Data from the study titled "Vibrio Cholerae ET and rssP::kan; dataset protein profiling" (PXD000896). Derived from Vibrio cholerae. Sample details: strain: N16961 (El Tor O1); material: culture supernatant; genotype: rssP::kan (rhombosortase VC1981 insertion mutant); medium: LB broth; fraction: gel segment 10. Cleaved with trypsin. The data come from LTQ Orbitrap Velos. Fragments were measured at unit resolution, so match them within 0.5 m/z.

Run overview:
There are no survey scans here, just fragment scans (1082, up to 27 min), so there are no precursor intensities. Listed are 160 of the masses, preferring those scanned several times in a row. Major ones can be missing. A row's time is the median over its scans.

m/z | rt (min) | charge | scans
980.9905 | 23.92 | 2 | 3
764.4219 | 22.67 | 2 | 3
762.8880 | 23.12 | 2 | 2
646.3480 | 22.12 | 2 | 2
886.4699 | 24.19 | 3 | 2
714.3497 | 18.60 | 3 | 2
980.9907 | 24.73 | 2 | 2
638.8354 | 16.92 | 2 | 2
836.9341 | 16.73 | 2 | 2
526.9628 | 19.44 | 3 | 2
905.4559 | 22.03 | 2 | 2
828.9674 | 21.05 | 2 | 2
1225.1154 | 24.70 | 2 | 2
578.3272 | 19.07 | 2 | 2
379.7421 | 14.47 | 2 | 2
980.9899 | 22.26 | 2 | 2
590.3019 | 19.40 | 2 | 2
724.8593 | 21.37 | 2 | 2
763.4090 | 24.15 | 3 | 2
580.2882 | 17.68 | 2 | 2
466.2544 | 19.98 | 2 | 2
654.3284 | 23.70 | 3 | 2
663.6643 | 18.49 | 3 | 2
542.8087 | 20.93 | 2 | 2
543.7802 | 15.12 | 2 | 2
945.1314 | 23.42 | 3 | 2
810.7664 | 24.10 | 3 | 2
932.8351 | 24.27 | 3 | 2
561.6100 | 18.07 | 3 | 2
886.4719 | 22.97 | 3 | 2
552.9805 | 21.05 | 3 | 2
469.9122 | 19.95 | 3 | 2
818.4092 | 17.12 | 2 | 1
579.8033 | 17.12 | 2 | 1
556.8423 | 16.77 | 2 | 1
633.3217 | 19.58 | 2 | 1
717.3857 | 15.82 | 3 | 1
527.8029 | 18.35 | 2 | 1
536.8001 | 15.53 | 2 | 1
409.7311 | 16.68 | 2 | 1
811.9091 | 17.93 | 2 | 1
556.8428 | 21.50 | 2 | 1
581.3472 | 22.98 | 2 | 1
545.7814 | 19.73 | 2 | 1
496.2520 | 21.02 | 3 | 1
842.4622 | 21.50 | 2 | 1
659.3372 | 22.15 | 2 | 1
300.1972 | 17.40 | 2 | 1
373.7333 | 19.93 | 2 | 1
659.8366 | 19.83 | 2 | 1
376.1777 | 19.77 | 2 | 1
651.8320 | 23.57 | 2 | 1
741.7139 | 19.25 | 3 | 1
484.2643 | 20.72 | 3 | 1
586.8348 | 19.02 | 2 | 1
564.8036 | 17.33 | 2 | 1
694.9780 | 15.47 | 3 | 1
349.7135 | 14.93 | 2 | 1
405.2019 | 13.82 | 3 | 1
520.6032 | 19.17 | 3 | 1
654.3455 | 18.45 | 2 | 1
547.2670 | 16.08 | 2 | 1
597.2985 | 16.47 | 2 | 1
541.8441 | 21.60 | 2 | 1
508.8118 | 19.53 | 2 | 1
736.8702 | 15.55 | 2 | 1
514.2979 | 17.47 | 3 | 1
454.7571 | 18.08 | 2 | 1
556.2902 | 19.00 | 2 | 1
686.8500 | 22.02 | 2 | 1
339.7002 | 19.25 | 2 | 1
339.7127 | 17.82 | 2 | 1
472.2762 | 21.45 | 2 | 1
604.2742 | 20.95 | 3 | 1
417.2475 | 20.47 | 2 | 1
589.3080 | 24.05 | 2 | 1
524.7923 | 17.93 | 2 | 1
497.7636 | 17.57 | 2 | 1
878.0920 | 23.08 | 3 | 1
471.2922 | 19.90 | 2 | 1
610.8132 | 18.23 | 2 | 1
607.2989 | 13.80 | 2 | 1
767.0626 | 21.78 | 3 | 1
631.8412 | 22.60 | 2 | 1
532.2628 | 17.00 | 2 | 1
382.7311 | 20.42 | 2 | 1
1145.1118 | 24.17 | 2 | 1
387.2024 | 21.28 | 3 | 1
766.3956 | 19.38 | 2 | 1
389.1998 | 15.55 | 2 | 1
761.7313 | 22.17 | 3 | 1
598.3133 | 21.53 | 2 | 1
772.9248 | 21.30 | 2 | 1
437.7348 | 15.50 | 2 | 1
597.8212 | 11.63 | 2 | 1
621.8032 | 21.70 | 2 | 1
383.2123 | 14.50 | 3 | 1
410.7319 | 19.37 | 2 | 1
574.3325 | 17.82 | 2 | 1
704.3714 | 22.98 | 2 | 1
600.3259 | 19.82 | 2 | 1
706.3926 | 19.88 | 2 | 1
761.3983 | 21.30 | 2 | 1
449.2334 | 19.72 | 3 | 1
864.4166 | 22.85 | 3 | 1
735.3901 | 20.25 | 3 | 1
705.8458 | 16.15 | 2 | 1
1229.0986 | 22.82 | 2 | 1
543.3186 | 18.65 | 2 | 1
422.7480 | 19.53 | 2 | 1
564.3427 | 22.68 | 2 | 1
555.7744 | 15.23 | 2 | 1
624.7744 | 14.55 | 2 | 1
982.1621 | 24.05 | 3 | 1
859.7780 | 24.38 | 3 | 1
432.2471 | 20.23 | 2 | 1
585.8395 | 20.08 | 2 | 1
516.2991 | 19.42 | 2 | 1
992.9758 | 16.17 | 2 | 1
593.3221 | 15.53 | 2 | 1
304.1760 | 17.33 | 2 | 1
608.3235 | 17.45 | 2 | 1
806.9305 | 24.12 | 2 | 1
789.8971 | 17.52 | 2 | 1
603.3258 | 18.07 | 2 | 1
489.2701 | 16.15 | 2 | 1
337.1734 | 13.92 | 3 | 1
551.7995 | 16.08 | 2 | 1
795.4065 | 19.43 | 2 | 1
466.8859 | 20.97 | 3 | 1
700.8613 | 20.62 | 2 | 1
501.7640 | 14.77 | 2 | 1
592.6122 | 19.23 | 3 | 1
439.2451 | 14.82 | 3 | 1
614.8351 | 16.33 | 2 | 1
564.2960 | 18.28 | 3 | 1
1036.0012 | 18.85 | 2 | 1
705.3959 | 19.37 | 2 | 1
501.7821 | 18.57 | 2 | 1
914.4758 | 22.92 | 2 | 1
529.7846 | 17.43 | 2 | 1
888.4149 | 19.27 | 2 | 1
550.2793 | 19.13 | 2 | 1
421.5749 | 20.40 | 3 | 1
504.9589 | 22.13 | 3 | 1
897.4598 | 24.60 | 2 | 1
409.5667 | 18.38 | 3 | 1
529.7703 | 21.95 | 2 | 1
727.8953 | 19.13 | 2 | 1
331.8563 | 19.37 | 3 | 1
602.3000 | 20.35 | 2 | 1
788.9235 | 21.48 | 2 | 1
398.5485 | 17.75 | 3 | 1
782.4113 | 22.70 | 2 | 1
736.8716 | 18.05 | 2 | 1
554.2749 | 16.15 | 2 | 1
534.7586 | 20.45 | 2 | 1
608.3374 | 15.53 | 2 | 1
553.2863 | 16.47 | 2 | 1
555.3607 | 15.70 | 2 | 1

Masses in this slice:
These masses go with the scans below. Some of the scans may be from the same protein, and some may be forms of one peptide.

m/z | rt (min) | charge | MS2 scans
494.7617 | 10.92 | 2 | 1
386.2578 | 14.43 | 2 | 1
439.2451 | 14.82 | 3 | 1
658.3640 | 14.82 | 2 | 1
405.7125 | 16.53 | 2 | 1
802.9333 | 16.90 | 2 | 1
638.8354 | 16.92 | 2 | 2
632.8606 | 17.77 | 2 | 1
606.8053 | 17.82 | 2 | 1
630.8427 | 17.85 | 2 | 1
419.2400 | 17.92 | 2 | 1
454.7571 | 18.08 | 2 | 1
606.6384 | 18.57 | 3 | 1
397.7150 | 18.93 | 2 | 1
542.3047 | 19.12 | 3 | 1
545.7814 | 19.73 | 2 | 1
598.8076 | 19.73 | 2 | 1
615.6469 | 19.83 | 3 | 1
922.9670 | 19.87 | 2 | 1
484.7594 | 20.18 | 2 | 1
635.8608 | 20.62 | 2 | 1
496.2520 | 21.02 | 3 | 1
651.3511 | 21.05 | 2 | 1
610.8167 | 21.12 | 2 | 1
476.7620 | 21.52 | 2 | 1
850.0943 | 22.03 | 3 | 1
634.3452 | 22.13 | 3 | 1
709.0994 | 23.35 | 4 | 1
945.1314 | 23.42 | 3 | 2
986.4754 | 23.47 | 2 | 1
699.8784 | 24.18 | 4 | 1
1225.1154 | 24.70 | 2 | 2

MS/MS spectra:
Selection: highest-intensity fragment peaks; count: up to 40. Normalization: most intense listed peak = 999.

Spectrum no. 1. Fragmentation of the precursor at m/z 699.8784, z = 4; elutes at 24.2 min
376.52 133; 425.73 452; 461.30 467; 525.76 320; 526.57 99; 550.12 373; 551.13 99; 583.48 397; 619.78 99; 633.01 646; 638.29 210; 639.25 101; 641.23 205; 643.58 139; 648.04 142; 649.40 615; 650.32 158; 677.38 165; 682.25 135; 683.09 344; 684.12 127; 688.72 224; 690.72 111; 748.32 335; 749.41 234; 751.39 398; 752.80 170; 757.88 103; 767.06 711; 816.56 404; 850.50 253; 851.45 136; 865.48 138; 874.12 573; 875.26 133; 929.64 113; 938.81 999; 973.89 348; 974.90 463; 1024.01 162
Sequences that fit:
#1 ASRPLLIVAEDVEGEALATLVVNNM(+15.99)R (strong)
Fragment ions: 376.52 -> b7(2+), 425.73 -> b8(2+), 461.30 -> b9(2+), 525.76 -> b10(2+), 550.12 -> y4, 551.13 -> y4 M+1, 583.48 -> b11(2+), 633.01 -> b12(2+), 638.29 -> b6, 639.25 -> b6 M+1, 649.40 -> y5, 650.32 -> y5 M+1, 748.32 -> y6, 751.39 -> b7, 757.88 -> y14-H2O(2+), 767.06 -> y14(2+), 816.56 -> y15(2+), 850.50 -> b8, 851.45 -> b8 M+1, 874.12 -> y16(2+), 929.64 -> y17-H2O(2+), 938.81 -> y17(2+), 973.89 -> y18(2+), 1024.01 -> y19(2+)

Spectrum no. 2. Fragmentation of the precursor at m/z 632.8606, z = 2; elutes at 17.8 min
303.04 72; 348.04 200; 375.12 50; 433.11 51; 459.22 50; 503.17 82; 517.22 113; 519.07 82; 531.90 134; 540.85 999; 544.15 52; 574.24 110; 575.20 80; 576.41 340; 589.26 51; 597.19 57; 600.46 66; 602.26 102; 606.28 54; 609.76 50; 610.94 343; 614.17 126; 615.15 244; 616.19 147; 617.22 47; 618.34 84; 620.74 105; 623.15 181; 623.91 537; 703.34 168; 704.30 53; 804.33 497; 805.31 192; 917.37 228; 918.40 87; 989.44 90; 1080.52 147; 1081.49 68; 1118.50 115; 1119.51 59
Sequences that fit:
#1 IAYLTEAKVEK (very strong)
Fragment ions: 348.04 -> b3, 375.12 -> y3, 433.11 -> a4, 459.22 -> y8(2+), 503.17 -> y4, 531.90 -> y9-H2O(2+), 540.85 -> y9(2+), 544.15 -> b5-H2O, 574.24 -> y5, 576.41 -> y10(2+), 623.91 -> precursor-H2O(2+), 703.34 -> y6, 704.30 -> y6 M+1, 804.33 -> y7, 805.31 -> y7 M+1, 917.37 -> y8, 918.40 -> y8 M+1, 989.44 -> b9, 1080.52 -> y9, 1081.49 -> y9 M+1, 1118.50 -> b10, 1119.51 -> b10 M+1

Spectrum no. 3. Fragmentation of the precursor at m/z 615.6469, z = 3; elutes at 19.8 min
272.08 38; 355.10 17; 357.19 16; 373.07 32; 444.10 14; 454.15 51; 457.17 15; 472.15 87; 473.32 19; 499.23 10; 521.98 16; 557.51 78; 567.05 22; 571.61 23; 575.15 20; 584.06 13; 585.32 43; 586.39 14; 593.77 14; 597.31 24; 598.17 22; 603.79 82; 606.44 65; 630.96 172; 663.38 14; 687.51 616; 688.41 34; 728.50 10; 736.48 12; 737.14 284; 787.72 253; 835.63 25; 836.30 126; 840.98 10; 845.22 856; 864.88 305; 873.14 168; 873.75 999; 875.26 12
Sequences that fit:
#1 VGDTVIFAESYGTKTEK (very strong)
Fragment ions: 272.08 -> b3, 373.07 -> b4, 454.15 -> b5-H2O, 472.15 -> b5, 473.32 -> b5 M+1, 585.32 -> b6, 586.39 -> b6 M+1, 606.44 -> y5, 630.96 -> y11(2+), 687.51 -> y12(2+), 737.14 -> y13(2+), 787.72 -> y14(2+), 836.30 -> y15-H2O(2+) or y15-NH3(2+), 845.22 -> y15(2+), 873.75 -> y16(2+)

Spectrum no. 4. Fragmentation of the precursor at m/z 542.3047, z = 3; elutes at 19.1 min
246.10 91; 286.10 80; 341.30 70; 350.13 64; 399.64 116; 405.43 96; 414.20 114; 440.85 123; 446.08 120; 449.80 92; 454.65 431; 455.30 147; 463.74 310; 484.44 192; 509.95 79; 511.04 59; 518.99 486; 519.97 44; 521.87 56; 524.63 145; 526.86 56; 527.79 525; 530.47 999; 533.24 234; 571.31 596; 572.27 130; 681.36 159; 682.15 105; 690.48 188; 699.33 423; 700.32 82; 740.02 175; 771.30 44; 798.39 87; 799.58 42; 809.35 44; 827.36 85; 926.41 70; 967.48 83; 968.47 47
Sequences that fit:
#1 GRILENGSVQPLDVK (strong)
Fragment ions: 246.10 -> y2, 286.10 -> y5(2+), 350.13 -> y6(2+), 399.64 -> y7(2+), 414.20 -> b8(2+), 454.65 -> b9-H2O(2+), 463.74 -> b9(2+), 518.99 -> b10-H2O(2+), 527.79 -> b10(2+), 571.31 -> y5, 572.27 -> y5 M+1, 681.36 -> y6-H2O or b13-H2O(2+), 690.48 -> b13(2+), 699.33 -> y6, 700.32 -> y6 M+1, 740.02 -> b14(2+), 798.39 -> y7, 799.58 -> y7 M+1, 809.35 -> b8-H2O, 827.36 -> b8, 926.41 -> b9

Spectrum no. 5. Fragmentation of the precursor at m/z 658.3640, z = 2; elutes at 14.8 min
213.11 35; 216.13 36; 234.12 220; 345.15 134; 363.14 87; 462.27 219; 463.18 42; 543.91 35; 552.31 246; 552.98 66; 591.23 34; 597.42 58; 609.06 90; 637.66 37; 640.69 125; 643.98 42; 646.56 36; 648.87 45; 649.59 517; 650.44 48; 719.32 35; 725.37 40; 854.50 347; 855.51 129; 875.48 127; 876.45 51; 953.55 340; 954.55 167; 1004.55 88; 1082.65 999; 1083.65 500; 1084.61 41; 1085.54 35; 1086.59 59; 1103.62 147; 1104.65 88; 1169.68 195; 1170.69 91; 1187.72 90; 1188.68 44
Sequences that fit:
#1 VIVERQEVESK (very strong)
Fragment ions: 213.11 -> b2, 216.13 -> y2-H2O, 234.12 -> y2, 345.15 -> y3-H2O, 363.14 -> y3, 462.27 -> y4, 463.18 -> y4 M+1, 552.31 -> y9(2+), 591.23 -> y5, 597.42 -> b5, 609.06 -> y10(2+), 649.59 -> precursor-H2O(2+), 719.32 -> y6, 725.37 -> b6, 854.50 -> b7, 855.51 -> b7 M+1, 875.48 -> y7, 876.45 -> y7 M+1, 953.55 -> b8, 954.55 -> b8 M+1, 1004.55 -> y8, 1082.65 -> b9, 1083.65 -> b9 M+1, 1086.59 -> y9-NH3, 1103.62 -> y9, 1104.65 -> y9 M+1, 1169.68 -> b10, 1170.69 -> b10 M+1

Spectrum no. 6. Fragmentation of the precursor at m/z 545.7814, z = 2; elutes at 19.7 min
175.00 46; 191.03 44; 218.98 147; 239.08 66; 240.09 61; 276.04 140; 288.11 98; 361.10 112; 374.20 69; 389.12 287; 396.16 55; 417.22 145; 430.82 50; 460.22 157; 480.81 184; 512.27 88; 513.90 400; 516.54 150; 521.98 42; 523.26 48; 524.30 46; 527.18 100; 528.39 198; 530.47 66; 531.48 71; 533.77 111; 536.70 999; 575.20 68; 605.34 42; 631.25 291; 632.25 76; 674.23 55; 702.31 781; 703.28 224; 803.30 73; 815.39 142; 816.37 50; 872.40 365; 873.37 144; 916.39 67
Sequences that fit:
#1 M(+15.99)AGLADVEIR (very strong)
Fragment ions: 175.00 -> y1, 191.03 -> a2, 218.98 -> b2, 276.04 -> b3, 288.11 -> y2, 361.10 -> a4, 389.12 -> b4, 417.22 -> y3, 460.22 -> b5, 536.70 -> precursor-H2O(2+), 575.20 -> b6, 631.25 -> y5, 632.25 -> y5 M+1, 674.23 -> b7, 702.31 -> y6, 703.28 -> y6 M+1, 803.30 -> b8, 815.39 -> y7, 816.37 -> y7 M+1, 872.40 -> y8, 873.37 -> y8 M+1, 916.39 -> b9

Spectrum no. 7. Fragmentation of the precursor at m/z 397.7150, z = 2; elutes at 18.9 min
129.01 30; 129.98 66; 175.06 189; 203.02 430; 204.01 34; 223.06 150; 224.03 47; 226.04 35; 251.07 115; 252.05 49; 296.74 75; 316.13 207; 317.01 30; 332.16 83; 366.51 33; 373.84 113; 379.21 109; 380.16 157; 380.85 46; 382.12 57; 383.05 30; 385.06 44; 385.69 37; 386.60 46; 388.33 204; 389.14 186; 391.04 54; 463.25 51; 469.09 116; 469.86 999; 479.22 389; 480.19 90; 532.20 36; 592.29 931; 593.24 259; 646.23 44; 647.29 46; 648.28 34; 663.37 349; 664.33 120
Sequences that fit:
#1 MAIFANK (very strong)
Fragment ions: 129.01 -> y1-H2O, 129.98 -> y1-NH3, 175.06 -> a2, 203.02 -> b2, 296.74 -> y5(2+), 316.13 -> b3, 332.16 -> y3, 463.25 -> b4, 479.22 -> y4, 480.19 -> y4 M+1, 592.29 -> y5, 593.24 -> y5 M+1, 646.23 -> y6-NH3, 648.28 -> b6, 663.37 -> y6, 664.33 -> y6 M+1

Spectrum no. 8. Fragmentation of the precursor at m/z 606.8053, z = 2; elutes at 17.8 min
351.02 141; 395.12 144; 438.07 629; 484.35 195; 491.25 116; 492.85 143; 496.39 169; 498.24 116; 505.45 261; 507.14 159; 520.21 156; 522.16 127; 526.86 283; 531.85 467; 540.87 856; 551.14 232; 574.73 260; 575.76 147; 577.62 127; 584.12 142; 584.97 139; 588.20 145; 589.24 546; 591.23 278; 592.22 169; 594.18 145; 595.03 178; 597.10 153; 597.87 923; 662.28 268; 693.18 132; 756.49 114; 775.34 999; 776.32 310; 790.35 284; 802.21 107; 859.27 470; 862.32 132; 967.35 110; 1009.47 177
Sequences that fit:
#1 TPHAIAAISM(+15.99)AN (very strong)
Fragment ions: 351.02 -> y3, 438.07 -> y4, 520.21 -> b5, 540.87 -> b11(2+), 551.14 -> y5, 591.23 -> b6, 597.87 -> precursor-H2O(2+), 662.28 -> b7, 693.18 -> y7, 775.34 -> b8, 776.32 -> b8 M+1, 862.32 -> b9, 1009.47 -> b10

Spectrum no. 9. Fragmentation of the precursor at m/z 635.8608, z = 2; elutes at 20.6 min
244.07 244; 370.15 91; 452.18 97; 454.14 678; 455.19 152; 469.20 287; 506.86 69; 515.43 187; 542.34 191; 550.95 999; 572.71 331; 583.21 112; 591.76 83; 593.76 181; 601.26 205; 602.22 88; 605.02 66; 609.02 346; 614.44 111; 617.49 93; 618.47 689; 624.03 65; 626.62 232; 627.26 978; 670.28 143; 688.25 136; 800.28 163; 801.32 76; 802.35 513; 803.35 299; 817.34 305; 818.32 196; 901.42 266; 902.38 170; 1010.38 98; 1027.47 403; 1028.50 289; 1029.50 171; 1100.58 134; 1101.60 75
Sequences that fit:
#1 AVAQVNSFPLPK (very strong)
Fragment ions: 244.07 -> y2, 370.15 -> b4, 452.18 -> b5-NH3, 454.14 -> y4, 455.19 -> y4 M+1, 469.20 -> b5, 515.43 -> y9(2+), 550.95 -> y10(2+), 583.21 -> b6, 601.26 -> y5, 602.22 -> y5 M+1, 627.26 -> precursor-H2O(2+), 670.28 -> b7, 688.25 -> y6, 800.28 -> b8-NH3, 801.32 -> b8-NH3 M+1, 802.35 -> y7, 803.35 -> y7 M+1, 817.34 -> b8, 818.32 -> b8 M+1, 901.42 -> y8, 902.38 -> y8 M+1, 1010.38 -> b10-NH3, 1027.47 -> b10, 1028.50 -> b10 M+1, 1029.50 -> y9, 1100.58 -> y10, 1101.60 -> y10 M+1

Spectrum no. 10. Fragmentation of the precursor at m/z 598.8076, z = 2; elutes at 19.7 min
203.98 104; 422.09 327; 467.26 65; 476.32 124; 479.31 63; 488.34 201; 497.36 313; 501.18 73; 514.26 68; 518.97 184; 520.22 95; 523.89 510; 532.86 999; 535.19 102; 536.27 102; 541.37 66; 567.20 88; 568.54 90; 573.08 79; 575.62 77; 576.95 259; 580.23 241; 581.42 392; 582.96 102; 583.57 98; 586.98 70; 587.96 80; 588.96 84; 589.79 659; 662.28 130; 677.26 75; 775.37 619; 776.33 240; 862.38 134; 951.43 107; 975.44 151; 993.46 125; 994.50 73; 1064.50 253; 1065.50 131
Against scan 8, this peptide measures about 16.00 Da lighter. Shared peaks include scan 8's b5, b7, b8 and b9. Moved by the same mass, divided by the ion's charge: that scan's b10 to 993.46, b11(2+) to 532.86, y4 to 422.09, y5 to 535.19, y7 to 677.26.
Sequences that fit:
#1 TPHAIAAISMAN (very strong)
Fragment ions: 203.98 -> y2, 422.09 -> y4, 497.36 -> b10(2+), 520.22 -> b5, 523.89 -> b11-H2O(2+), 532.86 -> b11(2+), 535.19 -> y5, 589.79 -> precursor-H2O(2+), 662.28 -> b7, 677.26 -> y7, 775.37 -> b8, 776.33 -> b8 M+1, 862.38 -> b9, 975.44 -> b10-H2O, 993.46 -> b10, 994.50 -> b10 M+1, 1064.50 -> b11, 1065.50 -> b11 M+1

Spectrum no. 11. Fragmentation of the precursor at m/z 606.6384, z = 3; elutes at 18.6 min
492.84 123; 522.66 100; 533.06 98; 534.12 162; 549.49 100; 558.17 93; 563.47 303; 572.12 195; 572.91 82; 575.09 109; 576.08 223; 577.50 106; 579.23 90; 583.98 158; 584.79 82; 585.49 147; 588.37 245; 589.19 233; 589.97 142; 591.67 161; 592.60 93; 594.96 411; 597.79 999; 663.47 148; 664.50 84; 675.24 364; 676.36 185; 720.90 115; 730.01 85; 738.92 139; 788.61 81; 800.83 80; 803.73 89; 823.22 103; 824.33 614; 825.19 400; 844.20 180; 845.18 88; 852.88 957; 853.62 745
Sequences that fit:
#1 IGGDYIHSNSVVTDVNK (strong)
Fragment ions: 675.24 -> y6, 676.36 -> y6 M+1, 824.33 -> y15(2+), 852.88 -> y16(2+)

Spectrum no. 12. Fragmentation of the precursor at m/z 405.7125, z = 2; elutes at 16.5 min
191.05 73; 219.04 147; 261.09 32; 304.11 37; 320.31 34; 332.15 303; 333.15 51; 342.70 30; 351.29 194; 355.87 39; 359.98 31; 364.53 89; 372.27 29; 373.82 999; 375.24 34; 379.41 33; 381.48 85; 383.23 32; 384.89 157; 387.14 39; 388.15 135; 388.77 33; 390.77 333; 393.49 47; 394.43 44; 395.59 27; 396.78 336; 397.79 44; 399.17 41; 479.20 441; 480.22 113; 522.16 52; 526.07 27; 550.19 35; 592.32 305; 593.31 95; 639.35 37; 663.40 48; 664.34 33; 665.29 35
Against scan 7, the neutral mass is about 16.00 Da heavier. Recurring here: scan 7's y4, y5 and y6. Moved by the same mass: that scan's b2 to 219.04.
Sequences that fit:
#1 M(+15.99)AIFANK (very strong)
Fragment ions: 191.05 -> a2, 219.04 -> b2, 261.09 -> y2, 304.11 -> a3, 332.15 -> y3 or b3, 396.78 -> precursor-H2O(2+), 479.20 -> y4, 480.22 -> y4 M+1, 550.19 -> b5, 592.32 -> y5, 593.31 -> y5 M+1, 663.40 -> y6

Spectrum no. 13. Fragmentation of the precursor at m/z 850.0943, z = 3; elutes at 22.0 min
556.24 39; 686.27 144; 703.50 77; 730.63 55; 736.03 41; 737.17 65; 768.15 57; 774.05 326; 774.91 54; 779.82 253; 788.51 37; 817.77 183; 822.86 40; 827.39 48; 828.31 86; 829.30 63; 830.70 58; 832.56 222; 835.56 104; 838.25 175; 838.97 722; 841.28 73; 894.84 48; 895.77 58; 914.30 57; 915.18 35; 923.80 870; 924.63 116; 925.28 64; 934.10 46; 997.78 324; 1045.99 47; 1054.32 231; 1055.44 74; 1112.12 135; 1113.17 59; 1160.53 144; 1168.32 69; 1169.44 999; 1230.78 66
Sequences that fit:
#1 VLNDNFGIESGLMTTVHATTATQK (strong)
Fragment ions: 556.24 -> b5, 686.27 -> b6-NH3, 730.63 -> y14(2+), 774.05 -> y15(2+), 779.82 -> y22(3+), 923.80 -> y18(2+), 1054.32 -> y20(2+)

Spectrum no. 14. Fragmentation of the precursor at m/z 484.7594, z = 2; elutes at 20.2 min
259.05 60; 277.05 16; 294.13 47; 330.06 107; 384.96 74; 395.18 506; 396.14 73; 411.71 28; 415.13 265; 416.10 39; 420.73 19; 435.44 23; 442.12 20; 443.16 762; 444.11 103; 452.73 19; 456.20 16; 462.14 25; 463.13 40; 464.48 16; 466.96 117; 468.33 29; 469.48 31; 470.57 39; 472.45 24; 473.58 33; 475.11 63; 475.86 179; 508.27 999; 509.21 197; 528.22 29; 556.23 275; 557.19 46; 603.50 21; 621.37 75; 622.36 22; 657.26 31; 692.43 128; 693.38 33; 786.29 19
Sequences that fit:
#1 EM(+15.99)AIITFK (very strong)
Fragment ions: 259.05 -> b2-H2O, 294.13 -> y2, 330.06 -> b3-H2O, 395.18 -> y3, 396.14 -> y3 M+1, 443.16 -> b4-H2O, 444.11 -> b4-H2O M+1, 475.86 -> precursor-H2O(2+), 508.27 -> y4, 509.21 -> y4 M+1, 556.23 -> b5-H2O, 557.19 -> b5-H2O M+1, 621.37 -> y5, 622.36 -> y5 M+1, 657.26 -> b6-H2O, 692.43 -> y6, 693.38 -> y6 M+1

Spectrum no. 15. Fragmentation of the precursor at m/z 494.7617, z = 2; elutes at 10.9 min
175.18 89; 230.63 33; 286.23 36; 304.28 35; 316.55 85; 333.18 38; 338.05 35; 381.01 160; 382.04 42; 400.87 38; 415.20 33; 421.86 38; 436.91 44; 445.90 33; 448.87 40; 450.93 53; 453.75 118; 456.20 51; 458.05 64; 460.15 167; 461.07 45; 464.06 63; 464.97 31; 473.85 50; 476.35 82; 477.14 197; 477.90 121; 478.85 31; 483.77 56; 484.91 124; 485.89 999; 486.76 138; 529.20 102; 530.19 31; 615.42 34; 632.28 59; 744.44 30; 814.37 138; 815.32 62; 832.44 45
Sequences that fit:
#1 VKEGDRER (very strong)
Fragment ions: 175.18 -> y1, 304.28 -> y2, 316.55 -> y5(2+), 381.01 -> y6(2+), 460.15 -> y3, 461.07 -> y3 M+1, 485.89 -> precursor-H2O(2+), 529.20 -> b5, 530.19 -> b5 M+1, 632.28 -> y5, 814.37 -> b7, 815.32 -> b7 M+1

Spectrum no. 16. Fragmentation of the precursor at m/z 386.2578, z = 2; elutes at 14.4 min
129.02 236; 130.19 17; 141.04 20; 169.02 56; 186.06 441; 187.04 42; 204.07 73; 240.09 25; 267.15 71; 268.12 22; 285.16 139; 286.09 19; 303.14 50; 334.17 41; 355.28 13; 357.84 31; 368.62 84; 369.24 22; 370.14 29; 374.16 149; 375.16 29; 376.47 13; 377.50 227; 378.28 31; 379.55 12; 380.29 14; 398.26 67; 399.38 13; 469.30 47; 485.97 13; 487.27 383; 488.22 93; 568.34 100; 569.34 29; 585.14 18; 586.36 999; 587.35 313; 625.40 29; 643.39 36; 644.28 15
Sequences that fit:
#1 GKVLAVGK (very strong)
Fragment ions: 129.02 -> y1-H2O, 169.02 -> b2-NH3, 186.06 -> b2, 204.07 -> y2, 267.15 -> b3-H2O, 285.16 -> b3, 303.14 -> y3, 357.84 -> y7(2+), 374.16 -> y4, 375.16 -> y4 M+1, 377.50 -> precursor-H2O(2+), 398.26 -> b4, 399.38 -> b4 M+1, 469.30 -> b5, 487.27 -> y5, 488.22 -> y5 M+1, 568.34 -> b6, 586.36 -> y6, 587.35 -> y6 M+1, 625.40 -> b7

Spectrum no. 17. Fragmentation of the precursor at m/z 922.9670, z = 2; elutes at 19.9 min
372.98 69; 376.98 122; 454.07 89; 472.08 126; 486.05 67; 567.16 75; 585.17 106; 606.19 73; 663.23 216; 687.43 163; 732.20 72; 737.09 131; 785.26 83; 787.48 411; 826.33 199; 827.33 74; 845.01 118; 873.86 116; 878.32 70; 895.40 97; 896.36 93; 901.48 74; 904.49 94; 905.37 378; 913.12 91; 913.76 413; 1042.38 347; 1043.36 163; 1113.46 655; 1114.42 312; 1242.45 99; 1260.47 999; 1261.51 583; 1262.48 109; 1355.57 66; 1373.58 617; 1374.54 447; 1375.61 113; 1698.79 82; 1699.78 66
The same neutral mass as scan 3, in a different charge state and at about the same time. The peaks in common include scan 3's b5, b6, y5, y12(2+), y13(2+), y14(2+), y15(2+) and y16(2+).
Sequences that fit:
#1 VGDTVIFAESYGTKTEK (very strong)
Fragment ions: 372.98 -> b4, 376.98 -> y3, 454.07 -> b5-H2O, 472.08 -> b5, 567.16 -> b6-H2O, 585.17 -> b6, 606.19 -> y5, 663.23 -> y6, 687.43 -> y12(2+), 732.20 -> b7, 737.09 -> y13(2+), 785.26 -> b8-H2O, 787.48 -> y14(2+), 826.33 -> y7, 827.33 -> y7 M+1, 845.01 -> y15(2+), 873.86 -> y16(2+), 895.40 -> y8-H2O, 913.76 -> precursor-H2O(2+), 1042.38 -> y9, 1043.36 -> y9 M+1, 1113.46 -> y10, 1114.42 -> y10 M+1, 1242.45 -> y11-H2O, 1260.47 -> y11, 1261.51 -> y11 M+1, 1355.57 -> y12-H2O, 1373.58 -> y12, 1374.54 -> y12 M+1, 1698.79 -> b16, 1699.78 -> b16 M+1

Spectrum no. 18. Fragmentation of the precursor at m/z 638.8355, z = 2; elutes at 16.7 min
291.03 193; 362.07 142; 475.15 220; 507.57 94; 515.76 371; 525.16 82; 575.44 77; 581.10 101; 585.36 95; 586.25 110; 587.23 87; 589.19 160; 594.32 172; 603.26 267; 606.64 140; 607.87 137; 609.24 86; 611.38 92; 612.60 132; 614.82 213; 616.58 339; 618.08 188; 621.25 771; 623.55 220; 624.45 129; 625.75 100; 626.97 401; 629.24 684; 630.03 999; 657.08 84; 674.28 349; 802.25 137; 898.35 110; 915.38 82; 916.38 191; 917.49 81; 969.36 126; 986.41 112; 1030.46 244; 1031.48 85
Sequences that fit:
#1 VFNNQAQLASGK (very strong)
Fragment ions: 291.03 -> y3, 362.07 -> y4, 475.15 -> b4 or y5, 515.76 -> y10(2+), 575.44 -> a5, 586.25 -> b5-NH3 or y6-NH3, 589.19 -> y11(2+), 603.26 -> y6 or b5, 630.03 -> precursor-H2O(2+), 674.28 -> y7, 802.25 -> b7 or y8, 898.35 -> b8-NH3 or y9-H2O, 915.38 -> b8, 916.38 -> y9, 917.49 -> y9 M+1, 969.36 -> b9-NH3, 986.41 -> b9, 1030.46 -> y10, 1031.48 -> y10 M+1

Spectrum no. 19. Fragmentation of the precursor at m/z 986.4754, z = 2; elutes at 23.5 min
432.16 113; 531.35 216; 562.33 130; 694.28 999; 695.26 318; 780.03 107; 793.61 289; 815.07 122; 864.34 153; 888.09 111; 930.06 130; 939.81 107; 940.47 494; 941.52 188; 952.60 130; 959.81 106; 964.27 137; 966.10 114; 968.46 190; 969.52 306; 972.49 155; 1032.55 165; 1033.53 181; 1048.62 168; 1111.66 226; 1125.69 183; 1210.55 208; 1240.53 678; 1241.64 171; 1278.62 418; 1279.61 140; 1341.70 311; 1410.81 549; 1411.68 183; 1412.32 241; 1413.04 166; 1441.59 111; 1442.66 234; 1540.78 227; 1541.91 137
Sequences that fit:
#1 DEVAFGIDNAFVYVQER (very strong)
Fragment ions: 432.16 -> y3, 531.35 -> y4, 562.33 -> b5, 694.28 -> y5, 695.26 -> y5 M+1, 793.61 -> y6, 815.07 -> y14(2+), 940.47 -> y7, 941.52 -> y7 M+1, 1032.55 -> b10, 1125.69 -> y9, 1240.53 -> y10, 1241.64 -> y10 M+1, 1278.62 -> b12, 1279.61 -> b12 M+1, 1410.81 -> y12, 1411.68 -> y12 M+1, 1441.59 -> b13, 1540.78 -> b14, 1541.91 -> b14 M+1

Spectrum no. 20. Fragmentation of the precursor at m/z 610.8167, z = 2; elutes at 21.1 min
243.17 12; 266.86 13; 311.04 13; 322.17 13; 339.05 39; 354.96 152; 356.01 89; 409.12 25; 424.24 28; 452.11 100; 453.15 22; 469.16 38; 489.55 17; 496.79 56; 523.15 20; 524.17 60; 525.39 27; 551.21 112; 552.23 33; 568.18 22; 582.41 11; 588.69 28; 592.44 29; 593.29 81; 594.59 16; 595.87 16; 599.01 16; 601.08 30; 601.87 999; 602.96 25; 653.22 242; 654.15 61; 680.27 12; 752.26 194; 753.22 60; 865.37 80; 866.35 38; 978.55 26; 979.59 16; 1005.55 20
Sequences that fit:
#1 QNLLVEDSFR (very strong)
Fragment ions: 339.05 -> b3-NH3, 409.12 -> y3, 424.24 -> y7-H2O(2+), 452.11 -> b4-NH3, 453.15 -> b4-NH3 M+1, 469.16 -> b4, 524.17 -> y4, 551.21 -> b5-NH3, 552.23 -> b5-NH3 M+1, 568.18 -> b5, 601.87 -> precursor-H2O(2+), 653.22 -> y5, 654.15 -> y5 M+1, 680.27 -> b6-NH3, 752.26 -> y6, 753.22 -> y6 M+1, 865.37 -> y7, 866.35 -> y7 M+1, 978.55 -> y8, 979.59 -> y8 M+1

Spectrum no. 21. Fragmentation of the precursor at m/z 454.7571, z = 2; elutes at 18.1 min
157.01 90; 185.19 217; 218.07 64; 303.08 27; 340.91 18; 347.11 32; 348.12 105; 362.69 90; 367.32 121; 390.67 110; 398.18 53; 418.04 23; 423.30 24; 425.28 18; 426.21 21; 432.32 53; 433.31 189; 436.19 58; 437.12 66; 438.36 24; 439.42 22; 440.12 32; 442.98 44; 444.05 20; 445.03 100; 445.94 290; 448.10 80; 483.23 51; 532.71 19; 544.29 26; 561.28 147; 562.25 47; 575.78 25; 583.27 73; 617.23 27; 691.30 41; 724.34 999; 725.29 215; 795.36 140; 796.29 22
Relative to scan 2, the neutral mass is about 356.21 Da lighter. The peaks in common include that scan's b3. Moved by the same mass: scan 2's y5 to 218.07 (y2 here), y6 to 347.11 (y3 here), y7 to 448.10 (y4 here), y8 to 561.28 (y5 here), y9 to 724.34 (y6 here).
Sequences that fit:
#1 IAYLTEAK (very strong)
Fragment ions: 157.01 -> a2, 185.19 -> b2, 218.07 -> y2, 347.11 -> y3, 348.12 -> b3, 362.69 -> y6(2+), 398.18 -> y7(2+), 445.94 -> precursor-H2O(2+), 448.10 -> y4, 561.28 -> y5, 562.25 -> b5, 691.30 -> b6, 724.34 -> y6, 725.29 -> y6 M+1, 795.36 -> y7, 796.29 -> y7 M+1

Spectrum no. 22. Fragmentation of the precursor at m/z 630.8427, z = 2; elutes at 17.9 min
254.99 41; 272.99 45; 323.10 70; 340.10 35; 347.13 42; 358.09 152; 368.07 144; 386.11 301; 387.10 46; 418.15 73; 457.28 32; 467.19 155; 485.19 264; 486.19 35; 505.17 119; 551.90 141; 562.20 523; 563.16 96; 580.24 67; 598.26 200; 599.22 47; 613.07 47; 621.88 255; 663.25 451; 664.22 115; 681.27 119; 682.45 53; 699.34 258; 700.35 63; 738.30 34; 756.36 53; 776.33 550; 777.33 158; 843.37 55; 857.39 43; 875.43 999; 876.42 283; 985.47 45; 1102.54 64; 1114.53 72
Sequences that fit:
#1 SAGGIVLTGSAAEK (very strong)
Fragment ions: 254.99 -> b4-H2O, 272.99 -> b4, 323.10 -> y7-H2O(2+), 347.13 -> y3, 358.09 -> a5, 368.07 -> b5-H2O, 386.11 -> b5, 387.10 -> b5 M+1, 418.15 -> y4, 457.28 -> a6, 467.19 -> b6-H2O, 485.19 -> b6, 486.19 -> b6 M+1, 505.17 -> y5, 551.90 -> y12(2+), 562.20 -> y6, 563.16 -> y6 M+1, 580.24 -> b7-H2O, 598.26 -> b7, 599.22 -> b7 M+1, 621.88 -> precursor-H2O(2+), 663.25 -> y7, 664.22 -> y7 M+1, 681.27 -> b8-H2O, 682.45 -> b8-H2O M+1, 699.34 -> b8, 700.35 -> b8 M+1, 738.30 -> b9-H2O, 756.36 -> b9, 776.33 -> y8, 777.33 -> y8 M+1, 843.37 -> b10, 857.39 -> y9-H2O, 875.43 -> y9, 876.42 -> y9 M+1, 985.47 -> b12, 1102.54 -> y12, 1114.53 -> b13

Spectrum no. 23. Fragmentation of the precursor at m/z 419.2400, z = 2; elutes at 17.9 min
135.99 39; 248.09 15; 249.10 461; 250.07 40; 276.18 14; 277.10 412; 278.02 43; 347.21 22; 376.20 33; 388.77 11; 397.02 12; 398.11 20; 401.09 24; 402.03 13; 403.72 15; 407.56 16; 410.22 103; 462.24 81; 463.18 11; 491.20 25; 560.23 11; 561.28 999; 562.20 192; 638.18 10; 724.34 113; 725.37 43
Sequences that fit:
#1 LYVDVTK (very strong)
Fragment ions: 135.99 -> imm(Y), 248.09 -> y2, 249.10 -> a2, 277.10 -> b2, 347.21 -> y3, 376.20 -> b3, 410.22 -> precursor-H2O(2+), 462.24 -> y4, 491.20 -> b4, 561.28 -> y5, 562.20 -> y5 M+1, 724.34 -> y6, 725.37 -> y6 M+1

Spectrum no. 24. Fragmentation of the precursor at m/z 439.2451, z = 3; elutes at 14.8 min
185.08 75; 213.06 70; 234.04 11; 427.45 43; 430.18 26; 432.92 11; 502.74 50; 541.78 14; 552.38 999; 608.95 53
The same neutral mass as scan 5, in a different charge state and at about the same time. Recurring here: that scan's b2, y9(2+) and y10(2+).
Sequences that fit:
#1 VIVERQEVESK (very strong)
Fragment ions: 185.08 -> a2, 213.06 -> b2, 502.74 -> y8(2+), 552.38 -> y9(2+), 608.95 -> y10(2+)

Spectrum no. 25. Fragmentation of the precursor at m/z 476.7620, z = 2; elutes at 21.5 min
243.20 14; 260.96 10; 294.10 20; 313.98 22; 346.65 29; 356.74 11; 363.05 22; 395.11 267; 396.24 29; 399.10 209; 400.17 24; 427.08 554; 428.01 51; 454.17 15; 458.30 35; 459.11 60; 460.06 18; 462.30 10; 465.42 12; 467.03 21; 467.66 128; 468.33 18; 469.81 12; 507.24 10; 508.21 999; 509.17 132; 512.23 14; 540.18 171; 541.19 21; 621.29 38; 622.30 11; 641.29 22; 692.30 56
Relative to scan 14, this peptide measures about 15.99 Da lighter. Recurring here: that scan's y2, y3, y4, y5 and y6.
Sequences that fit:
#1 EMAIITFK (very strong)
Fragment ions: 294.10 -> y2, 313.98 -> b3-H2O, 346.65 -> y6(2+), 395.11 -> y3, 396.24 -> y3 M+1, 427.08 -> b4-H2O, 428.01 -> b4-H2O M+1, 467.66 -> precursor-H2O(2+), 508.21 -> y4, 509.17 -> y4 M+1, 540.18 -> b5-H2O, 621.29 -> y5, 622.30 -> y5 M+1, 641.29 -> b6-H2O, 692.30 -> y6

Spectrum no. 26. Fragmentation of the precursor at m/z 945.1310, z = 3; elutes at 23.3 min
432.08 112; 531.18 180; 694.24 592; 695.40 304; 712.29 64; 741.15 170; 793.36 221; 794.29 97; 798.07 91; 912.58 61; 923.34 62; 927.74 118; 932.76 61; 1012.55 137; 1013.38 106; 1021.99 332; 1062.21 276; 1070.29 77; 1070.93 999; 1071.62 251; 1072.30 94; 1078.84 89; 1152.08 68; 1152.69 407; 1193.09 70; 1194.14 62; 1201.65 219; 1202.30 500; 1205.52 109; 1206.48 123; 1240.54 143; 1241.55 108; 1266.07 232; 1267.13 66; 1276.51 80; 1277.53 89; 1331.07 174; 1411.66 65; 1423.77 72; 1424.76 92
Against scan 19, the neutral mass is about 861.43 Da heavier. Recurring here: scan 19's y3, y4, y5, y6 and y10. Moved by the same mass: that scan's b5 to 1423.77 (b13 here).
Sequences that fit:
#1 AVDGLSYRDEVAFGIDNAFVYVQER (strong)
Fragment ions: 432.08 -> y3, 531.18 -> y4, 694.24 -> y5, 695.40 -> y5 M+1, 712.29 -> b13(2+), 741.15 -> b14(2+), 793.36 -> y6, 794.29 -> y6 M+1, 923.34 -> y7-NH3, 1070.93 -> b20(2+), 1152.08 -> b21(2+), 1201.65 -> b22(2+), 1205.52 -> b11, 1240.54 -> y10, 1241.55 -> y10 M+1, 1276.51 -> b12, 1423.77 -> b13

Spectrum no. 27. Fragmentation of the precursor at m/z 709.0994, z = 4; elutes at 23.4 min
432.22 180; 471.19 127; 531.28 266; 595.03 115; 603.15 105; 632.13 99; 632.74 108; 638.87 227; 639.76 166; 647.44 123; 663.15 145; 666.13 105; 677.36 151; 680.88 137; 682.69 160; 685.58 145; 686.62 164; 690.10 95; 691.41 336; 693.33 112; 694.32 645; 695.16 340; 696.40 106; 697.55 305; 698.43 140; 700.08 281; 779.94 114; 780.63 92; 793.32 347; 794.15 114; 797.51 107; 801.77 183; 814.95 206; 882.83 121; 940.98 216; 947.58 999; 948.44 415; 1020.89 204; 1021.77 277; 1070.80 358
The same neutral mass as scan 26, in a different charge state and at about the same time. Shared peaks include that scan's b20(2+), y3, y4, y5 and y6.
Sequences that fit:
#1 AVDGLSYRDEVAFGIDNAFVYVQER (strong)
Fragment ions: 432.22 -> y3, 531.28 -> y4, 638.87 -> b12(2+), 677.36 -> y5-NH3 or y11(2+), 694.32 -> y5, 695.16 -> y5 M+1, 793.32 -> y6, 794.15 -> y6 M+1, 797.51 -> b15(2+), 814.95 -> y14(2+), 947.58 -> b18(2+), 1020.89 -> b19(2+), 1070.80 -> b20(2+)

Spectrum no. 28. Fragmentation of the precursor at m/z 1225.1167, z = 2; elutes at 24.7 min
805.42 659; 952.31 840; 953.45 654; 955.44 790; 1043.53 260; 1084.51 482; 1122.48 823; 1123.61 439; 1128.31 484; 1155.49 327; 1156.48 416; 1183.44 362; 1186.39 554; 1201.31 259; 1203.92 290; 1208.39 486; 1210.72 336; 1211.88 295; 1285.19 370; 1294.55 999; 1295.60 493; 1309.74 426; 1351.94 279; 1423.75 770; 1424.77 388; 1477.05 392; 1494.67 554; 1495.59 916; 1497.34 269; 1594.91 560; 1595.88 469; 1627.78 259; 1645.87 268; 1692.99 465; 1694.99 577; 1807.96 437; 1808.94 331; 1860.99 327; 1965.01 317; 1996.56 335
Sequences that fit:
#1 WGEIGVDVVAEATGLFLTDETAR (strong)
Fragment ions: 805.42 -> y7, 952.31 -> y8, 953.45 -> y8 M+1, 955.44 -> b9, 1122.48 -> y10, 1123.61 -> y10 M+1, 1155.49 -> b11, 1294.55 -> y12, 1295.60 -> y12 M+1, 1423.75 -> y13, 1424.77 -> y13 M+1, 1494.67 -> y14, 1627.78 -> b16-NH3, 1692.99 -> y16, 1807.96 -> y17, 1808.94 -> y17 M+1

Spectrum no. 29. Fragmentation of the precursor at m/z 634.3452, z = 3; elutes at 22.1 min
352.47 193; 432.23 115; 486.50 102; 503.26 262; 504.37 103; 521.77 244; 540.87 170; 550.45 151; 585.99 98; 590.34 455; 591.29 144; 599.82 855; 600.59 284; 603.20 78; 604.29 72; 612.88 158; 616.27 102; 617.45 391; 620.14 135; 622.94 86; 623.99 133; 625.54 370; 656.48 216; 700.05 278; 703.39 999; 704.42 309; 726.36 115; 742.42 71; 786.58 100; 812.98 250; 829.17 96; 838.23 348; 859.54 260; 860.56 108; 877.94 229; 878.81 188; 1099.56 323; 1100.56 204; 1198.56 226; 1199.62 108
Sequences that fit:
#1 IIDATDINDAGVISATALK (strong)
Fragment ions: 352.47 -> y7(2+), 432.23 -> y4, 486.50 -> b9(2+), 503.26 -> y5, 504.37 -> y5 M+1, 521.77 -> b10(2+), 550.45 -> b11(2+), 590.34 -> y6, 591.29 -> y6 M+1, 599.82 -> b12(2+), 656.48 -> b13(2+), 700.05 -> b14(2+), 703.39 -> y7, 704.42 -> y7 M+1, 726.36 -> b15-H2O(2+), 742.42 -> b7, 838.23 -> y17(2+), 859.54 -> y9, 860.56 -> y9 M+1, 877.94 -> b18(2+), 1099.56 -> b11, 1100.56 -> b11 M+1, 1198.56 -> b12, 1199.62 -> b12 M+1

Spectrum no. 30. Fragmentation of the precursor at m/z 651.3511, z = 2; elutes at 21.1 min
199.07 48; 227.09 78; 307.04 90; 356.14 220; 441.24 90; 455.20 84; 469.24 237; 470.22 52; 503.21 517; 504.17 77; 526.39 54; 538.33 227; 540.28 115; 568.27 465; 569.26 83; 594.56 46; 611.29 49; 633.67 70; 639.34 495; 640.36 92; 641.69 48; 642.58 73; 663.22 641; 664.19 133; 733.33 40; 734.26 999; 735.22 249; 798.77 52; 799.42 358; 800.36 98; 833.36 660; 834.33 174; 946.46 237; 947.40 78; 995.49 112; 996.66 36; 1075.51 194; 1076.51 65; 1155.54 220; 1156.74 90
Sequences that fit:
#1 LLEIVAC(+57.02)PVC(+57.02)K (very strong)
Fragment ions: 199.07 -> a2, 227.09 -> b2, 307.04 -> y2, 356.14 -> b3, 441.24 -> a4, 469.24 -> b4, 470.22 -> b4 M+1, 503.21 -> y4, 504.17 -> y4 M+1, 538.33 -> y9(2+), 540.28 -> a5, 568.27 -> b5, 569.26 -> b5 M+1, 611.29 -> a6, 639.34 -> b6, 640.36 -> b6 M+1, 663.22 -> y5, 664.19 -> y5 M+1, 734.26 -> y6, 735.22 -> y6 M+1, 799.42 -> b7, 800.36 -> b7 M+1, 833.36 -> y7, 834.33 -> y7 M+1, 946.46 -> y8, 947.40 -> y8 M+1, 995.49 -> b9, 996.66 -> b9 M+1, 1075.51 -> y9, 1076.51 -> y9 M+1, 1155.54 -> b10, 1156.74 -> b10 M+1

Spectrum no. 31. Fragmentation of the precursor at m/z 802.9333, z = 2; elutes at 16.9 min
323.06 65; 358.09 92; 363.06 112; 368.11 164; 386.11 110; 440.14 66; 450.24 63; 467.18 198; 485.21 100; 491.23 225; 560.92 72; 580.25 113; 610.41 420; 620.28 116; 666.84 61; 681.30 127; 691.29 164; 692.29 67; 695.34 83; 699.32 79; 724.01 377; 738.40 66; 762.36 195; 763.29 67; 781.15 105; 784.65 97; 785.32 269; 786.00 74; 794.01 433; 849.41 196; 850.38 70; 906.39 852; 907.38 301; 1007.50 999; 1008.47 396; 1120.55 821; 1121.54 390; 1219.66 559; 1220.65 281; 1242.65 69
Relative to scan 22, this peptide measures about 344.18 Da heavier. The peaks in common include scan 22's b5, b6 and b8. Moved by the same mass: that scan's y3 to 691.29 (y6 here), y4 to 762.36 (y7 here), y5 to 849.41 (y8 here), y6 to 906.39 (y9 here), y7 to 1007.50 (y10 here).
Sequences that fit:
#1 SAGGIVLTGSAAEKSTR (very strong)
Fragment ions: 358.09 -> a5, 363.06 -> y3, 368.11 -> b5-H2O, 386.11 -> b5, 467.18 -> b6-H2O, 485.21 -> b6, 491.23 -> y4, 560.92 -> y11(2+), 580.25 -> b7-H2O, 610.41 -> y12(2+), 620.28 -> y5, 666.84 -> y13(2+), 681.30 -> b8-H2O, 691.29 -> y6, 692.29 -> y6 M+1, 695.34 -> y14(2+), 699.32 -> b8, 724.01 -> y15(2+), 738.40 -> b9-H2O, 762.36 -> y7, 763.29 -> y7 M+1, 794.01 -> precursor-H2O(2+), 849.41 -> y8, 850.38 -> y8 M+1, 906.39 -> y9, 907.38 -> y9 M+1, 1007.50 -> y10, 1008.47 -> y10 M+1, 1120.55 -> y11, 1121.54 -> y11 M+1, 1219.66 -> y12, 1220.65 -> y12 M+1, 1242.65 -> b14

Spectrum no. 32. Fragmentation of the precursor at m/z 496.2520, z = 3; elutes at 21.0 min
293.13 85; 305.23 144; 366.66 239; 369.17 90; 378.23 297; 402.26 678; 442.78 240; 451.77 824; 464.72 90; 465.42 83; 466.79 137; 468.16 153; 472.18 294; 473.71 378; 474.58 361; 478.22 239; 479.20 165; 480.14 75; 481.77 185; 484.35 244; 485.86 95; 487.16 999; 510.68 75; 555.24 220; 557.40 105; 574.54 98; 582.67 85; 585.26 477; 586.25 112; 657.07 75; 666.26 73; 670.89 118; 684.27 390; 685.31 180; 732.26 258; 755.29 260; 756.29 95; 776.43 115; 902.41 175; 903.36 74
Compared with scan 3, the neutral mass is about 358.18 Da lighter. The peaks in common include scan 3's b5 and b6. Shifted by that mass, divided by the ion's charge: scan 3's y11(2+) to 451.77 (y8(2+) here).
Sequences that fit:
#1 VGDTVIFAESYGTK (very strong)
Fragment ions: 305.23 -> y3, 366.66 -> b7(2+), 369.17 -> y7-H2O(2+), 378.23 -> y7(2+), 402.26 -> b8(2+), 442.78 -> y8-H2O(2+), 451.77 -> y8(2+), 466.79 -> b9(2+), 468.16 -> y4, 472.18 -> b5, 510.68 -> b10(2+), 555.24 -> y5, 585.26 -> b6, 586.25 -> b6 M+1, 670.89 -> b13(2+), 684.27 -> y6, 685.31 -> y6 M+1, 732.26 -> b7, 755.29 -> y7, 756.29 -> y7 M+1, 902.41 -> y8, 903.36 -> y8 M+1

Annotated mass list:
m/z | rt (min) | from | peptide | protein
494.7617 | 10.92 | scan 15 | VKEGDRER | rplS
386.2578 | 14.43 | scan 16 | GKVLAVGK | groES1
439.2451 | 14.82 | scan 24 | VIVERQEVESK | groES1
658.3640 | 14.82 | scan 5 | VIVERQEVESK | groES1
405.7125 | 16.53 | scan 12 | M(+15.99)AIFANK | DUF3466 family protein (A0A0H5T9P9)
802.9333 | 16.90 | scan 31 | SAGGIVLTGSAAEKSTR | groES1
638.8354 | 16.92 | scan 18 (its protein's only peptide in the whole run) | VFNNQAQLASGK | Flagellar hook-associated protein FlgL (Q9KQ17) (rests on one peptide)
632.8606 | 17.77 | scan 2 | IAYLTEAKVEK | ctxB
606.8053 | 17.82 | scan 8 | TPHAIAAISM(+15.99)AN | ctxB
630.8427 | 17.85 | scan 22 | SAGGIVLTGSAAEK | groES1
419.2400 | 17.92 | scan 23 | LYVDVTK | Lytic transglycosylase (A0A395U6F2)
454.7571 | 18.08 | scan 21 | IAYLTEAK | ctxB
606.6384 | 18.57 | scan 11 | IGGDYIHSNSVVTDVNK | DUF3466 family protein (A0A0H5T9P9)
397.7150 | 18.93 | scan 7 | MAIFANK | DUF3466 family protein (A0A0H5T9P9)
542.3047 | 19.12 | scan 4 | GRILENGSVQPLDVK | groES1
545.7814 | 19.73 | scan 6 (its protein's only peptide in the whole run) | M(+15.99)AGLADVEIR | gmhA (rests on one peptide)
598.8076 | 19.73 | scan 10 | TPHAIAAISMAN | ctxB
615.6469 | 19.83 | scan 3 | VGDTVIFAESYGTKTEK | groES1
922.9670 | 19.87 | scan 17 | VGDTVIFAESYGTKTEK | groES1
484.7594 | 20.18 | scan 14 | EM(+15.99)AIITFK | ctxB
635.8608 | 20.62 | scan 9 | AVAQVNSFPLPK | Protein TolA (A0A395TIF3)
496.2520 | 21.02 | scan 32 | VGDTVIFAESYGTK | groES1
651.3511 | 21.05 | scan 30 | LLEIVAC(+57.02)PVC(+57.02)K | VC_1876
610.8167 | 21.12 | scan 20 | QNLLVEDSFR | Protein TolA (A0A395TIF3)
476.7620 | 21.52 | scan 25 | EMAIITFK | ctxB
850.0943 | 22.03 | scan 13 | VLNDNFGIESGLMTTVHATTATQK | gapA
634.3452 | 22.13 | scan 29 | IIDATDINDAGVISATALK | DUF3466 family protein (A0A0H5T9P9)
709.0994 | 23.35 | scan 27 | AVDGLSYRDEVAFGIDNAFVYVQER | DUF3466 family protein (A0A0H5T9P9)
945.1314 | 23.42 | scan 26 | AVDGLSYRDEVAFGIDNAFVYVQER | DUF3466 family protein (A0A0H5T9P9)
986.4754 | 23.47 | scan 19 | DEVAFGIDNAFVYVQER | DUF3466 family protein (A0A0H5T9P9)
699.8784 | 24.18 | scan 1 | ASRPLLIVAEDVEGEALATLVVNNM(+15.99)R | groEL1 (or a close relative)
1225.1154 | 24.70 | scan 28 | WGEIGVDVVAEATGLFLTDETAR | gapA

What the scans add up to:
- Scans 2, 8, 10, 14, 21 and 25: 4 peptides of Cholera enterotoxin subunit B (ctxB, P01556). These scans cover residues 57-64, 95-105 and 113-124 of its 124 residues.
- Scans 3, 4, 5, 16, 17, 22, 24, 31 and 32: 7 peptides of Co-chaperonin GroES 1 (groES1, Q9KNR6). These scans cover residues 10-77 of its 96 residues.
- Scans 7, 11, 12, 19, 26, 27 and 29: 5 peptides of DUF3466 family protein (D6U24_07765, A0A0H5T9P9). These scans cover residues 87-111, 334-350, 448-454 and 476-494 of its 564 residues.
- Scans 9 and 20: 2 peptides of Protein TolA (BC353_03240, A0A395TIF3). These scans cover residues 279-288 and 326-337 of its 356 residues.
- Scans 13 and 28: 2 peptides of Glyceraldehyde-3-phosphate dehydrogenase (gapA, A0A085S6B3). These scans cover residues 85-107 and 161-184 of its 331 residues.